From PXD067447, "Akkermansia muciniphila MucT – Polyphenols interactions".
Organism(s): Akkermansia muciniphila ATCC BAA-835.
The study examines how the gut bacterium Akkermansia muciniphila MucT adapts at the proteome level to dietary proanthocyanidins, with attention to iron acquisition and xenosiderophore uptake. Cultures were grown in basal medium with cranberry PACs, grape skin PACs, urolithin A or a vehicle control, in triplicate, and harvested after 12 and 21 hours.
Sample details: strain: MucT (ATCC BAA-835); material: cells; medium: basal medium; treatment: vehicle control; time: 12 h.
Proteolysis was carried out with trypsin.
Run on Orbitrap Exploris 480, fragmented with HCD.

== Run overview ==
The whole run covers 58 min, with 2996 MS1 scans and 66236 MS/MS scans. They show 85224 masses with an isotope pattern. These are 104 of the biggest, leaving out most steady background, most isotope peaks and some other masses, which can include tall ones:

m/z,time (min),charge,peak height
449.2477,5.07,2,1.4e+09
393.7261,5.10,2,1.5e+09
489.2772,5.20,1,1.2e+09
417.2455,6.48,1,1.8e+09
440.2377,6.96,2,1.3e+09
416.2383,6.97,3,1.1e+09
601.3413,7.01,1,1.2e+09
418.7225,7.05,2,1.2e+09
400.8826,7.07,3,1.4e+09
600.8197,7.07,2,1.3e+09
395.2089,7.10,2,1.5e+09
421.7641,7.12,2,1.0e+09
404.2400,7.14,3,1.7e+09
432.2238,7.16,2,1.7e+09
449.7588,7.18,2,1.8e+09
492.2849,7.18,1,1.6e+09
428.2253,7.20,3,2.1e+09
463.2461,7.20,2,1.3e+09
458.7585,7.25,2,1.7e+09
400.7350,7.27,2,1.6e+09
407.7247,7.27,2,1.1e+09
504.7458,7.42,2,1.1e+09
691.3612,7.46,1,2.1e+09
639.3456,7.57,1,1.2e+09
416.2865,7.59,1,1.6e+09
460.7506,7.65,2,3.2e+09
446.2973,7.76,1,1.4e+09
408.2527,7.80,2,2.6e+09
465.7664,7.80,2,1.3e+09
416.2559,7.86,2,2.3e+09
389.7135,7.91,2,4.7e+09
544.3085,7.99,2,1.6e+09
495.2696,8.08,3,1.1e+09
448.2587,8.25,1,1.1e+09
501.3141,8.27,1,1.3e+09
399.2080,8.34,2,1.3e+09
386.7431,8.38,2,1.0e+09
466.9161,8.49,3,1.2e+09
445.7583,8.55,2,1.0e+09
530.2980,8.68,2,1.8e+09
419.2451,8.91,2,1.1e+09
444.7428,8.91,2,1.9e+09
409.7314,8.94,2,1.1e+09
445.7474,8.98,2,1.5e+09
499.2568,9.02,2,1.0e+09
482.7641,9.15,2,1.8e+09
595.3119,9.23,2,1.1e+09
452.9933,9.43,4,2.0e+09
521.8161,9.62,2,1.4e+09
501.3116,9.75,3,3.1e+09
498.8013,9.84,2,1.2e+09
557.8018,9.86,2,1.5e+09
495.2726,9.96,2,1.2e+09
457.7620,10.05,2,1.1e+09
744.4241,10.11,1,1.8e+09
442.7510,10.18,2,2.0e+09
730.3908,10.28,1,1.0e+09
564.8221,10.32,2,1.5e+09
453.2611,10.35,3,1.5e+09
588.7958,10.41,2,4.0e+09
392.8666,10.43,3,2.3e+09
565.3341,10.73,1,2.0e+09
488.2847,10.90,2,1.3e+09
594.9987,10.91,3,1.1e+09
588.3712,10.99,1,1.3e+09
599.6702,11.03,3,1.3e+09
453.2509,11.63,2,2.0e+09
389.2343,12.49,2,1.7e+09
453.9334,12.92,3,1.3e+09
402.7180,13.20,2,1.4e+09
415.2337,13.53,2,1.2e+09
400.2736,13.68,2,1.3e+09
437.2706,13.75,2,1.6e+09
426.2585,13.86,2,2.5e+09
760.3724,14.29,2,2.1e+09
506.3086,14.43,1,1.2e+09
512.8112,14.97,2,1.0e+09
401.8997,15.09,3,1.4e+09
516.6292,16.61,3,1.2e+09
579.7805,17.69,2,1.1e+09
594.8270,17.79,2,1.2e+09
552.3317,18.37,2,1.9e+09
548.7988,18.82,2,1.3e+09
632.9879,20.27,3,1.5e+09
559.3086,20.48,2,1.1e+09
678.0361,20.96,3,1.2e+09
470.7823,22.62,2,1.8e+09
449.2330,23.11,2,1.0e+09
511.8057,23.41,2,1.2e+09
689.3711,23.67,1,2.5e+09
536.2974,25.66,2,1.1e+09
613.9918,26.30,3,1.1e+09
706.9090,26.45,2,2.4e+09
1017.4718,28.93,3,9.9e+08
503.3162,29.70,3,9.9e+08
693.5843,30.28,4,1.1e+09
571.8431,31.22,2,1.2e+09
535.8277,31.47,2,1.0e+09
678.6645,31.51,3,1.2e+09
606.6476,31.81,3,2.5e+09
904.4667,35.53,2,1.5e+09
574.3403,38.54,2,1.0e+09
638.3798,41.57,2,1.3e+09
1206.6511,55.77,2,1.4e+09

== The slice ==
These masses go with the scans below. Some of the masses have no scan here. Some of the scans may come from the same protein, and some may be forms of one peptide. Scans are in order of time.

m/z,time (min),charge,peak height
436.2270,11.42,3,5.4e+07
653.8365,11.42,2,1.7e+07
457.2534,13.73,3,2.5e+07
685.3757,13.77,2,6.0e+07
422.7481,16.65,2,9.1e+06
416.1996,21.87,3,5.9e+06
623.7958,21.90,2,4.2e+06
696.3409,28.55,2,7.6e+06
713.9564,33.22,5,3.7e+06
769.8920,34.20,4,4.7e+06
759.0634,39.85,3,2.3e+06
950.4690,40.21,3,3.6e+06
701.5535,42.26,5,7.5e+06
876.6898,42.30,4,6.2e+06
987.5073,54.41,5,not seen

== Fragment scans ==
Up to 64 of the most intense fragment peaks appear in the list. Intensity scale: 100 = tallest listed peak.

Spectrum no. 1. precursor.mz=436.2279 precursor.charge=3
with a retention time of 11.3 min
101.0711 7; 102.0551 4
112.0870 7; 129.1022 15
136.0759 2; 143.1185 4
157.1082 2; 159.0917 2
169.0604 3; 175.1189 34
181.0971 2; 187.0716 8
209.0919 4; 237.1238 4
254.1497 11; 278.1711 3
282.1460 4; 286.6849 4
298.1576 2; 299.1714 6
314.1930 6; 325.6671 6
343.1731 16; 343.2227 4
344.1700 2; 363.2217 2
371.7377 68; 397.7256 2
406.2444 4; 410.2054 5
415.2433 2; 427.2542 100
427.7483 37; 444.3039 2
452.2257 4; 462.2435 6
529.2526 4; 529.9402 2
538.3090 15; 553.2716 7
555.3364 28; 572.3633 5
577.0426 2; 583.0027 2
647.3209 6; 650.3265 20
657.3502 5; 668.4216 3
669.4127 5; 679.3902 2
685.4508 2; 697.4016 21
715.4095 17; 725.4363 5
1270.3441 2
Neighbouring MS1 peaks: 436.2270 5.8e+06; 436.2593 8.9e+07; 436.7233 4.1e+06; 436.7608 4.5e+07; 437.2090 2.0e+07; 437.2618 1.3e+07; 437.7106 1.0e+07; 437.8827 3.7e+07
Fragment annotation: y1 +R (175.1189) | y3 +YN (452.2257) | y4 +T (553.2716) | y5 +P (650.3265) | y5²⁺ (325.6671) | b3 +RAD (343.1731) | b4 +W (529.2526) | b5 +K (657.3502) | y1-H2O (157.1082) | Imm-R-NH3 (112.0870) | Imm-Y (136.0759) | Imm-W (159.0917)
Matches:
  RADWKPTYNR [99%]
Looks chimeric with: EGIQLRR [z=2] - b2 (187.0716) | y3 (444.3039) | y4 (572.3633) | y5 (685.4508) | b6 (697.4016)

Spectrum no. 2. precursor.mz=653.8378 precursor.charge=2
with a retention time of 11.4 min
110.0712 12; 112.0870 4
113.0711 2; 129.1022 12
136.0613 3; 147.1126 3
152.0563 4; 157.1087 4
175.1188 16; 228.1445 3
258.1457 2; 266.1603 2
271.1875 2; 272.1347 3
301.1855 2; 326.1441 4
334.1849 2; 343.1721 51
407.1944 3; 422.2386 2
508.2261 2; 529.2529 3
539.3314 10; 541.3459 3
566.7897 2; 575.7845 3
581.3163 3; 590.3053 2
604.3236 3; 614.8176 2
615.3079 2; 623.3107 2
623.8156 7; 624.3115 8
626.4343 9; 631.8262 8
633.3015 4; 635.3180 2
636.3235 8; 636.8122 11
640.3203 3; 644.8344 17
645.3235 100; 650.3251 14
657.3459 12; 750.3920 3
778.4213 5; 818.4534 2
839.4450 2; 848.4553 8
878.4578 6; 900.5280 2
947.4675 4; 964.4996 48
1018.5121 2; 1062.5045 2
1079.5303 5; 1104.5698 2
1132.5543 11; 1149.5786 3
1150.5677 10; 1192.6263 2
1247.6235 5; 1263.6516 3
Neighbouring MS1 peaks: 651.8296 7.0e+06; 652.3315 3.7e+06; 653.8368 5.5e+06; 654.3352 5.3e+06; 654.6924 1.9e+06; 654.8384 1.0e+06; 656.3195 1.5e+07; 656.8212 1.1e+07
Same neutral mass as scan 1, in a different charge state and at about the same time. Shared peaks include that scan's b3, b4, b5, y1 and y5.
Fragment annotation: y1 +R (175.1188) | y5 (650.3251) | y6 +K (778.4213) | y7 +W (964.4996) | y8 +D (1079.5303) | y9 +A (1150.5677) | y9²⁺ (575.7845) | b2 +RA (228.1445) | b3 +D (343.1721) | b4 +W (529.2529) | b5 +K (657.3459) | b8 +PTY (1018.5121) | b9 +N (1132.5543) | y1-H2O (157.1087) | y2-NH3 (272.1347) | y5-NH3 (633.3015) | y7-NH3 (947.4675) | y8-NH3 (1062.5045) | b3-NH3 (326.1441) | b5-NH3 (640.3203) | p-H2O²⁺ (644.8344) | p-NH3²⁺ (645.3235) | Imm-R-NH3 (112.0870)
Matches:
  RADWKPTYNR [99%]

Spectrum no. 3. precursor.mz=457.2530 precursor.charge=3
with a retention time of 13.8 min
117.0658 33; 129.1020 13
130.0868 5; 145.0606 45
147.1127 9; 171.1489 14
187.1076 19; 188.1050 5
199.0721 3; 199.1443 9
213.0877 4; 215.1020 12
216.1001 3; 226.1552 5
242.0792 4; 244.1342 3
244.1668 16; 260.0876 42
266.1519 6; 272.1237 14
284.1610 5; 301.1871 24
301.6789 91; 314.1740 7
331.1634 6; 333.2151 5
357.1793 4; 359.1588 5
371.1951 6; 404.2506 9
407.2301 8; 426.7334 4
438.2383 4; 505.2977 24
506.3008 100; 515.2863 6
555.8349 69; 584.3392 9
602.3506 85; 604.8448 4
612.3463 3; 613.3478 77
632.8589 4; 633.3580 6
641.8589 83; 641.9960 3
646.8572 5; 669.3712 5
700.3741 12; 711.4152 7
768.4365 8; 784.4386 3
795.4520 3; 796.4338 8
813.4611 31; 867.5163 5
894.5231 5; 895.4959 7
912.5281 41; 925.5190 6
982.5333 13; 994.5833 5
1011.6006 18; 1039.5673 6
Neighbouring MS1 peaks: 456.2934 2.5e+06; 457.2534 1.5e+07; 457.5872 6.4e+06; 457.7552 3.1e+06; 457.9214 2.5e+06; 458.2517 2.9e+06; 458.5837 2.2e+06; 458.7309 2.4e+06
Fragment annotation: y1 +K (147.1127) | y2 +P (244.1668) | y3 +G (301.1871) | y6 +RNE (700.3741) | y7 +I (813.4611) | y7²⁺ (407.2301) | y8 +V (912.5281) | y9 +V (1011.6006) | y9²⁺ (506.3008) | y10²⁺ +V (555.8349) | y11²⁺ +D (613.3478) | y12²⁺ +G (641.8589) | b2 +SG (145.0606) | b3 +D (260.0876) | b4 +V (359.1588) | y1-H2O (129.1020) | y1-NH3 (130.0868) | y2-H2O (226.1552) | y3-NH3 (284.1610) | y7-H2O (795.4520) | y7-NH3 (796.4338) | y8-H2O (894.5231) | y8-NH3 (895.4959) | y12-H2O²⁺ (632.8589) | b3-H2O (242.0792) | a2 (117.0658) | a4 (331.1634) | internal-VV-CO (171.1489) | internal-DV-CO (187.1076) | internal-VV (199.1443) | internal-DV (215.1020) | internal-GDV (272.1237) | internal-GDVV (371.1951) | y12-H2O²⁺ 13C (633.3580)
Matches:
  SGDVVVIRNEGPK [99%]

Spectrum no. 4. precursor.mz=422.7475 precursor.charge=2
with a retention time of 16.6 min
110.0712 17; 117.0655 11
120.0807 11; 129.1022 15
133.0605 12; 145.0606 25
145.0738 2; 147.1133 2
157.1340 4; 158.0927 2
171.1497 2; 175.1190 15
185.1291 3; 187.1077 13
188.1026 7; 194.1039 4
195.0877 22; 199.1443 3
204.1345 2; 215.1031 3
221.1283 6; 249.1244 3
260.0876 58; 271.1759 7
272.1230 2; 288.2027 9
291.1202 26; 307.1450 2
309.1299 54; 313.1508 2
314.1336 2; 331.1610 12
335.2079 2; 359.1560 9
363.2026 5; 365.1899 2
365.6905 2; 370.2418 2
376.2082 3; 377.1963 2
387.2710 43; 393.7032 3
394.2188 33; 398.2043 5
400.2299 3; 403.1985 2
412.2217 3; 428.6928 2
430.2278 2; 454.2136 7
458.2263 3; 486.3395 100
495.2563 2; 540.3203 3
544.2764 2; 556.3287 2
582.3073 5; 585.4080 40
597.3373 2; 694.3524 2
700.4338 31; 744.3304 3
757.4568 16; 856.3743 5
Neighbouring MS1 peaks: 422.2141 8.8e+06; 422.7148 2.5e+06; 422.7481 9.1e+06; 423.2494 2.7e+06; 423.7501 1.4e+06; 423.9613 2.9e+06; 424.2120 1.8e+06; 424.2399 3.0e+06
Relative to scan 3, the neutral mass is about 525.26 Da lighter. Shared peaks include scan 3's b2, b3 and b4. Moved by the same mass: scan 3's y6 to 175.1190 (y1 here), y7 to 288.2027 (y2 here), y8 to 387.2710 (y3 here), y9 to 486.3395 (y4 here).
Fragment annotation: y1 +R (175.1190) | y2 +I (288.2027) | y3 +V (387.2710) | y4 +V (486.3395) | y5 +V (585.4080) | y6 +D (700.4338) | y7 +G (757.4568) | b2 +SG (145.0606) | b3 +D (260.0876) | b4 +V (359.1560) | b5 +V (458.2263) | y1-NH3 (158.0927) | y2-NH3 (271.1759) | y3-NH3 (370.2418) | a2 (117.0655) | a4 (331.1610) | a5 (430.2278) | internal-VV-CO (171.1497) | internal-DV-CO (187.1077) | internal-VV (199.1443) | internal-DV (215.1031) | internal-GDV (272.1230)
Matches:
  SGDVVVIR [99%]

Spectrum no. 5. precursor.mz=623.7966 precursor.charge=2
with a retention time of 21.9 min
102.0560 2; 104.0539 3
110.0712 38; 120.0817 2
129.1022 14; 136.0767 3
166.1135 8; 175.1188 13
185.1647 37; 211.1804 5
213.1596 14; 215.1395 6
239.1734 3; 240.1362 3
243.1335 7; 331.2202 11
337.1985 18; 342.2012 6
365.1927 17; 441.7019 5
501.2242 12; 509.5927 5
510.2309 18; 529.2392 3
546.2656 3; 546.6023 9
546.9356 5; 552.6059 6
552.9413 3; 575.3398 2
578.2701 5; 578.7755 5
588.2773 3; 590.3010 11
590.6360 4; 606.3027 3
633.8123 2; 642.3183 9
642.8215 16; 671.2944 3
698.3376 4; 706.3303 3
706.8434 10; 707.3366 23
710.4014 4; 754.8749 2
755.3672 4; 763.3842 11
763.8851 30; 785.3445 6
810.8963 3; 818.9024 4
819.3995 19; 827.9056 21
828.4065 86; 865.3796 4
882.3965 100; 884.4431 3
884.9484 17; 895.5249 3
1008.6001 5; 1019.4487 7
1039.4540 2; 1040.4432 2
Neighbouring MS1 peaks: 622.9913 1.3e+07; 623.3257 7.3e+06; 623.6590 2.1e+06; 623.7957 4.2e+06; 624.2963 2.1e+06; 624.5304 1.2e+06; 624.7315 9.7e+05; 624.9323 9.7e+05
Fragment annotation: y1 +R (175.1188) | y5 (671.2944) | y6 +N (785.3445) | y7 +P (882.3965) | y7²⁺ (441.7019) | y8 +H (1019.4487) | y8²⁺ (510.2309) | y10²⁺ +GV (588.2773) | b4 (365.1927) | b7 +PNM (707.3366) | y8-H2O²⁺ (501.2242) | a4 (337.1985) | Imm-M (104.0539) | Imm-H (110.0712) | Imm-F (120.0817)
Matches:
  AGVHPNMMSFR [99%]

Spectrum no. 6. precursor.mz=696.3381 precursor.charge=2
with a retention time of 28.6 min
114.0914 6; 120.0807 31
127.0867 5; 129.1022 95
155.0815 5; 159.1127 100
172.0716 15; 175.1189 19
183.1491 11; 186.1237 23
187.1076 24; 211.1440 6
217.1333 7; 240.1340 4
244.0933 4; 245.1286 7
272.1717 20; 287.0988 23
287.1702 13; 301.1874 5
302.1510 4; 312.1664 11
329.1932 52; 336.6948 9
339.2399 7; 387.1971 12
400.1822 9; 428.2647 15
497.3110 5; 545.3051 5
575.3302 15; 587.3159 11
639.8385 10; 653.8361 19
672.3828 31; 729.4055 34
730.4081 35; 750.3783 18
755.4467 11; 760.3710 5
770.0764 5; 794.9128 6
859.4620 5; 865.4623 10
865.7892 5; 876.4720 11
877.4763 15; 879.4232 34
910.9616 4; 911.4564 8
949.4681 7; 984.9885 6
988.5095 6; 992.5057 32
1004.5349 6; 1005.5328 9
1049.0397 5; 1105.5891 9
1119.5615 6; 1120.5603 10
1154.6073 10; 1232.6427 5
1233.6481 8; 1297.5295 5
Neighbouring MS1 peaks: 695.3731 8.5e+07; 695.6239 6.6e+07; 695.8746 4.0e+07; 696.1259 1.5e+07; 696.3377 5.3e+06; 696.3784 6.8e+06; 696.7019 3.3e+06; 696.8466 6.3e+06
Fragment annotation: y1 +R (175.1189) | y3 +PD (387.1971) | y5 +SI (587.3159) | y6 +Y (750.3783) | y7 +E (879.4232) | y8 +I (992.5057) | y9 +I (1105.5891) | b2 +NG (172.0716) | b3 +D (287.0988) | b4 +I (400.1822)
Matches:
  NGDIIEYSIPDR [90%]
Looks chimeric with: SVTGKPIKFSGEGEKLDQFGPFVPGR [z=4] - b2 (187.1076) | y3 (329.1932) | y4 (428.2647) | y5 (575.3302) | y6 (672.3828) | y7 (729.4055) | y8 (876.4720) | y9 (1004.5349) | y10 (1119.5615) | y11 (1232.6427)

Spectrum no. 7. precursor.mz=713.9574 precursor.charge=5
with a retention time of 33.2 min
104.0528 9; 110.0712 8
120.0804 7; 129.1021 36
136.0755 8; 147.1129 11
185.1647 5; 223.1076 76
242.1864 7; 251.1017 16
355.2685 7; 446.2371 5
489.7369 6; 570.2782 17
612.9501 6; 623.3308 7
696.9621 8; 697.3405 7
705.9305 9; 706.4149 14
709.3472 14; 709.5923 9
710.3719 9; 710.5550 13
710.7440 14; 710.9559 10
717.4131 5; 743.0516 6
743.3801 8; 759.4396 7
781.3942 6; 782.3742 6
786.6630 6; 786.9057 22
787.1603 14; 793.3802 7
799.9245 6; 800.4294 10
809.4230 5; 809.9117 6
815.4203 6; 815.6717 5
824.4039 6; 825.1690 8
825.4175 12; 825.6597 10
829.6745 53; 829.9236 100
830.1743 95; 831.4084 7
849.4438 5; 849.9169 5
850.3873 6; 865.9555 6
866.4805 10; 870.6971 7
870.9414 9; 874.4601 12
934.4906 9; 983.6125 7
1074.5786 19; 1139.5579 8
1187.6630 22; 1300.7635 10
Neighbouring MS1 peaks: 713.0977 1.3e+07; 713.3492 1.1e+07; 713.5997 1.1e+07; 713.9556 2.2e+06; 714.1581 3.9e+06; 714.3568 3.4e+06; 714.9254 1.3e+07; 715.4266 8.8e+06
Fragment annotation: none made
Matches: no reliable match

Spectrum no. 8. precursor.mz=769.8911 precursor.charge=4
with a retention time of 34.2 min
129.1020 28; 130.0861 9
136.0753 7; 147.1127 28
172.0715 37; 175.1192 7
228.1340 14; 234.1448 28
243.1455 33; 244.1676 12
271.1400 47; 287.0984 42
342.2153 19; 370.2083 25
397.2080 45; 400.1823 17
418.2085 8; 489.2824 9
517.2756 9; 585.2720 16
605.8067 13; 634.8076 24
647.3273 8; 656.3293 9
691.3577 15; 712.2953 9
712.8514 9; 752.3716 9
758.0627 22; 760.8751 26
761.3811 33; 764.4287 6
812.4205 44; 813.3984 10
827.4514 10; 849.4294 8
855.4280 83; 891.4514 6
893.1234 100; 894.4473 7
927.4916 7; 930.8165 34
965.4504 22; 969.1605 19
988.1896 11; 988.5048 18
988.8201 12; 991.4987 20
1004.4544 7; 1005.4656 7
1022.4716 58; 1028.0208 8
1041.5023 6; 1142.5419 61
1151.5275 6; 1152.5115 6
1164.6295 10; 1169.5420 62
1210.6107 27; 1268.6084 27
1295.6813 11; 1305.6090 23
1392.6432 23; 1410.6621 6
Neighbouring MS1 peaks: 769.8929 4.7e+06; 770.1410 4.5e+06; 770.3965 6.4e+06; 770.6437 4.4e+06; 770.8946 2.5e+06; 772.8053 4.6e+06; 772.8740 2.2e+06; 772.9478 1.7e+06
Fragment annotation: y1 +R (175.1192) | y17³⁺ (691.3577) | y19³⁺ +SI (758.0627) | y20³⁺ +Y (812.4205) | y21³⁺ +E (855.4280) | y22³⁺ +I (893.1234) | y23³⁺ +I (930.8165) | y24³⁺ +D (969.1605) | b2 +NG (172.0715) | b3 +D (287.0984) | b4 +I (400.1823) | y17-NH3²⁺ (1028.0208) | Imm-Y (136.0753)
Matches:
  NGDIIEYSIPDRTLNVC[Propionamide]LSEEEIARR [30%]

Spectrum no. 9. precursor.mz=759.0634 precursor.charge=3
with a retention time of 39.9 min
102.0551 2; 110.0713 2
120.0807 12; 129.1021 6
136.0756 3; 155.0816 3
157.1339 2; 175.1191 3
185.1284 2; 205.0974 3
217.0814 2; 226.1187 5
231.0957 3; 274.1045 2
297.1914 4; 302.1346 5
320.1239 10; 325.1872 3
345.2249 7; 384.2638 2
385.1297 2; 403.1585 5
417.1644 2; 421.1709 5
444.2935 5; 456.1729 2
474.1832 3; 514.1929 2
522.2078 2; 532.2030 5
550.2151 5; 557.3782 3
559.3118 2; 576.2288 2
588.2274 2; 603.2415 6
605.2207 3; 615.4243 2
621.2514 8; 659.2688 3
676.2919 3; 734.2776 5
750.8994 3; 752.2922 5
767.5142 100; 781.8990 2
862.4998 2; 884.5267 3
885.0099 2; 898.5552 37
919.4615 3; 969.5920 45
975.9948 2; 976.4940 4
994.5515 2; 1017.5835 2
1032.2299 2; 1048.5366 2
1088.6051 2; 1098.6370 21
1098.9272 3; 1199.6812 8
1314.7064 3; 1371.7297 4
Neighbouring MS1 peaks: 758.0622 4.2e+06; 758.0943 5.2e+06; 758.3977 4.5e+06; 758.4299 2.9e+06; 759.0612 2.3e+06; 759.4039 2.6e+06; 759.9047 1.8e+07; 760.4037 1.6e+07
Fragment annotation: y6 (615.4243) | y10 (1017.5835) | y11 +A (1088.6051) | y17²⁺ (919.4615) | y18²⁺ +I (975.9948) | b2 +GP (155.0816) | b3 +A (226.1187) | b4 +V (325.1872) | y1-H2O (129.1021) | a4 (297.1914) | Imm-E (102.0551) | Imm-F (120.0807) | y18²⁺ 13C (976.4940)
Matches:
  GPAVIFESQEEACEGILAGKVK [90%]
Looks chimeric with: FGDTEAMPLLVAVR [z=2] - y1 (175.1191) | b2 (205.0974) | b3 (320.1239) | y3 (345.2249) | b4 (421.1709) | y4 (444.2935) | b5 (550.2151) | y5 (557.3782) | b6 (621.2514) | b7 (752.2922) | y7 (767.5142) | y8 (898.5552) | y9 (969.5920) | y10 (1098.6370) | y11 (1199.6812) | y12 (1314.7064) | y13 (1371.7297)

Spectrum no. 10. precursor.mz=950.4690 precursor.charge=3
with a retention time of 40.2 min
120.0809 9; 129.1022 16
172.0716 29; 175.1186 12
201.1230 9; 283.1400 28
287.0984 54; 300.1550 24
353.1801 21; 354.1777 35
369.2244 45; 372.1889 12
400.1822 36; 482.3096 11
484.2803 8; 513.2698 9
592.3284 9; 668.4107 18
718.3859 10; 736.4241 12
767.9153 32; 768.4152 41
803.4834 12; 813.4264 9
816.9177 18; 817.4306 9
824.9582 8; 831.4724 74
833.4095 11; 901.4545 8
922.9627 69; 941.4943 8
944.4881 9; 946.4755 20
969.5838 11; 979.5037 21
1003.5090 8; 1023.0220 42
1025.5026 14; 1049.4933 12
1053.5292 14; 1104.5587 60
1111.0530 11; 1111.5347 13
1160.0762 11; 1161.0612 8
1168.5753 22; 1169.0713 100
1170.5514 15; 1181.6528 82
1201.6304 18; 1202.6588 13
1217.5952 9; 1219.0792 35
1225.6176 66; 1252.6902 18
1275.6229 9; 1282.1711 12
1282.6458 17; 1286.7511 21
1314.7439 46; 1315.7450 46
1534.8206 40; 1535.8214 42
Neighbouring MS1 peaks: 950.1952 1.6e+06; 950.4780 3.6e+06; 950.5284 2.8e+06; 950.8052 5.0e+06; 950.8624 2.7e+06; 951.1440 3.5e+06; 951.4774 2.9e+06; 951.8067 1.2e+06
Compared with scan 6, this peptide measures about 1457.72 Da heavier. The peaks in common include scan 6's b2, b3, b4 and y1.
Fragment annotation: y1 +R (175.1186) | y7 (833.4095) | y8 +L (946.4755) | y9 +C (1049.4933) | y14²⁺ (816.9177) | y16²⁺ +PD (922.9627) | y17²⁺ +I (979.5037) | y18²⁺ +S (1023.0220) | y19²⁺ +Y (1104.5587) | y20²⁺ +E (1169.0713) | y21²⁺ +I (1225.6176) | y22²⁺ +I (1282.1711) | b2 +NG (172.0716) | b3 +D (287.0984) | b4 +I (400.1822) | b5 +I (513.2698) | y20-H2O²⁺ (1160.0762) | a4 (372.1889)
Matches:
  NGDIIEYSIPDRTLNVCLSEEEIAR [99%]
Looks chimeric with: LRDVFSIPSVSLPGQAPDTTVSVLPPR [z=3] - y3 (369.2244) | y4 (482.3096) | y6 (668.4107) | b6 (718.3859) | b7 (831.4724) | y11 (1181.6528) | y12 (1252.6902) | b12 (1314.7439) | y15 (1534.8206)

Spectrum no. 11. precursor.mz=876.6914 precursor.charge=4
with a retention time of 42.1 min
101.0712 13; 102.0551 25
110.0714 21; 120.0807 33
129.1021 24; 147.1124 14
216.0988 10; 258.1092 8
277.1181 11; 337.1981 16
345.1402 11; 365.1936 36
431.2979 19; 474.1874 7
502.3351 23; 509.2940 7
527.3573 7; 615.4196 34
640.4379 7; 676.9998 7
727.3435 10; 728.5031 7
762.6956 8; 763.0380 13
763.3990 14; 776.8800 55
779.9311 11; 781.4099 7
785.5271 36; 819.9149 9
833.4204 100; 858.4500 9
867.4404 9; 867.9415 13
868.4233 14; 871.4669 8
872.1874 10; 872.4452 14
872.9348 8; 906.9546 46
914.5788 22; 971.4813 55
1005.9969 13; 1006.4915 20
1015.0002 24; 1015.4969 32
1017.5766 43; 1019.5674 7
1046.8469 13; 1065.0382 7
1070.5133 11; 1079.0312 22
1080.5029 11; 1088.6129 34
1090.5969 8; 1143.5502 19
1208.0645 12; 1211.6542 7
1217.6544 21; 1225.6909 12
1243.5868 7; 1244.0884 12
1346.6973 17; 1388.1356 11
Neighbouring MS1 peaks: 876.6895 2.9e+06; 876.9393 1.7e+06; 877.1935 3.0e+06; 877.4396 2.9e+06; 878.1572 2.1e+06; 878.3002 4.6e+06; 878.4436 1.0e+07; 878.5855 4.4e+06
Compared with scan 9, the neutral mass is about 1228.57 Da heavier. Recurring here: scan 9's y6, y10 and y11.
Fragment annotation: y1 +K (147.1124) | y4 +GKV (431.2979) | y5 +A (502.3351) | y6 +L (615.4196) | y7 +I (728.5031) | y8 +G (785.5271) | y9 +E (914.5788) | y10 +C (1017.5766) | y10²⁺ (509.2940) | y11 +A (1088.6129) | y12 +E (1217.6544) | y13 +E (1346.6973) | y15²⁺ +SQ (781.4099) | b4 (365.1936) | b19²⁺ (1015.4969) | b21³⁺ +QE (763.0380) | b23²⁺ +EA (1244.0884) | y1-H2O (129.1021) | b19-H2O²⁺ (1006.4915) | b20-H2O²⁺ (1070.5133) | a2 (101.0712) | a4 (337.1981) | p-H2O⁴⁺ (872.1874) | internal-SQ (216.0988) | internal-QE (258.1092) | internal-FE (277.1181) | internal-ESQ (345.1402) | internal-ESQE (474.1874) | Imm-E (102.0551) | Imm-H (110.0714) | Imm-F (120.0807) | p-H2O⁴⁺ 13C (872.4452)
Matches:
  AGVHPDMMSFRGPAVIFESQEEACEGILAGKVK [90%]

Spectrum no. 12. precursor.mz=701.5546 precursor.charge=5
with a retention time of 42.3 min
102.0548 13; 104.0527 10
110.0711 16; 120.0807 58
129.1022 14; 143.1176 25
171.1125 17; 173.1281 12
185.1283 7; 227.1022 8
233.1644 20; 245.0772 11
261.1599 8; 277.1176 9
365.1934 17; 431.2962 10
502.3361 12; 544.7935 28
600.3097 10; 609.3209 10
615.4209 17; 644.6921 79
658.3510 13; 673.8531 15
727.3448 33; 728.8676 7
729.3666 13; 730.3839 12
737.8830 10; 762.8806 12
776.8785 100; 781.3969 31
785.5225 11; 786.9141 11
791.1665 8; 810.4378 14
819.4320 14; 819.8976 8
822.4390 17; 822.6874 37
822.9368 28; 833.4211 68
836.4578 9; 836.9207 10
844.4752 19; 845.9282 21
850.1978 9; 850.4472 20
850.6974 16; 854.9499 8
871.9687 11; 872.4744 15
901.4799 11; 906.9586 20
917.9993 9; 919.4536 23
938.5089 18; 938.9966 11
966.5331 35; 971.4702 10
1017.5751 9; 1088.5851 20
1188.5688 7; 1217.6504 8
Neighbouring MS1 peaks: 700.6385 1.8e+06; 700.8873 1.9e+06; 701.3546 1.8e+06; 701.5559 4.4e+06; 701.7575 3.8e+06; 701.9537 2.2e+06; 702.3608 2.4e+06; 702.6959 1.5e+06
Same neutral mass as scan 11, in a different charge state and at about the same time. The peaks in common include scan 11's b4, y4, y5, y6, y8, y10, y12 and y15²⁺.
Fragment annotation: y4 (431.2962) | y5 +A (502.3361) | y6 +L (615.4209) | y8 +GI (785.5225) | y10 +CE (1017.5751) | y12 +EA (1217.6504) | y13²⁺ +E (673.8531) | y14²⁺ +Q (737.8830) | y15²⁺ +S (781.3969) | y16²⁺ +E (845.9282) | y17²⁺ +F (919.4536) | b4 (365.1934) | y1-H2O (129.1022) | y14-H2O²⁺ (728.8676) | y14-NH3²⁺ (729.3666) | y16-H2O²⁺ (836.9207) | Imm-E (102.0548) | Imm-M (104.0527) | Imm-H (110.0711) | Imm-F (120.0807)
Matches:
  AGVHPDMMSFRGPAVIFESQEEACEGILAGKVK [90%]

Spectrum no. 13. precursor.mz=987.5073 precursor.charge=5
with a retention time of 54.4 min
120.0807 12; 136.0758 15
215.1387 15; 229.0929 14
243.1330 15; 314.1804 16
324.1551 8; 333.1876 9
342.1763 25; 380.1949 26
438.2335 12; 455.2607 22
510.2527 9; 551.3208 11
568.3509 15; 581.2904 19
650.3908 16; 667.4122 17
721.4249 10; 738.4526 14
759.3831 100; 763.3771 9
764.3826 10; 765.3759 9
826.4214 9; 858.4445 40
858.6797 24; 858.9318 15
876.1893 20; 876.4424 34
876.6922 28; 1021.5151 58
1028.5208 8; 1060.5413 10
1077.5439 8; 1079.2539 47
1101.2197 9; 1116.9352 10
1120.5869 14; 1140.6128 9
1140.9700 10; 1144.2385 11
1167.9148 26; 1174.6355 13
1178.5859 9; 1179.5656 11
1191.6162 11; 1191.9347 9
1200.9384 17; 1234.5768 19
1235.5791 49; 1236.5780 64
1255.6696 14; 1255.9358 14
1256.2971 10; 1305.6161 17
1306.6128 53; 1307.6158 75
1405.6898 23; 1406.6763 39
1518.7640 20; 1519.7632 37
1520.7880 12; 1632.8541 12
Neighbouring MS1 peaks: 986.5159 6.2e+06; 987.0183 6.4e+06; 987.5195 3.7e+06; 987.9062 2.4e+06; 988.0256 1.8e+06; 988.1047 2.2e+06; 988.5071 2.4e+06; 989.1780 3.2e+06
Fragment annotation: none made
Matches: no confident match
Seems to contain ions of: GGNIILVAGDDAIADMLASR [z=2] - b3 (229.0929) | y3 (333.1876) | b4 (342.1763) | b5 (455.2607) | b7 (667.4122) | b8 (738.4526) | y7 (763.3771) | y12 (1234.5768) | y13 (1305.6161)

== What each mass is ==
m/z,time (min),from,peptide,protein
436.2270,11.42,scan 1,RADWKPTYNR,ilvD
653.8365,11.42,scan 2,RADWKPTYNR,ilvD
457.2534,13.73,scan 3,SGDVVVIRNEGPK,ilvD
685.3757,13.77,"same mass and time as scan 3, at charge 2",SGDVVVIRNEGPK,ilvD
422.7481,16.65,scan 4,SGDVVVIR,ilvD
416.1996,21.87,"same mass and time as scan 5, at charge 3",AGVHPNMMSFR,ilvD
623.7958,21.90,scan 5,AGVHPNMMSFR,ilvD
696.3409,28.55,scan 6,NGDIIEYSIPDR,ilvD
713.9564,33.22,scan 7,unknown,-
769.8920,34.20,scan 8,NGDIIEYSIPDRTLNVC[Propionamide]LSEEEIARR (only a guess),"ilvD, if the peptide is right"
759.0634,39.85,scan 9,GPAVIFESQEEACEGILAGKVK,ilvD
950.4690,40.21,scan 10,NGDIIEYSIPDRTLNVCLSEEEIAR,ilvD
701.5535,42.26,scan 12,AGVHPDMMSFRGPAVIFESQEEACEGILAGKVK,ilvD (or a close relative)
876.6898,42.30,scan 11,AGVHPDMMSFRGPAVIFESQEEACEGILAGKVK,ilvD (or a close relative)
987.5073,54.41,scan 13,unknown,-

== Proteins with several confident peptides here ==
- Scans 1, 2, 3, 4, 5, 6, 9, 10, 11 and 12: 8 peptides of Dihydroxy-acid dehydratase (ilvD, B2UR52). These scans cover residues 393-438, 497-521 and 523-532 of its 558 residues. 1 of the peptides could also come from a close relative. Scan 8 may belong here too.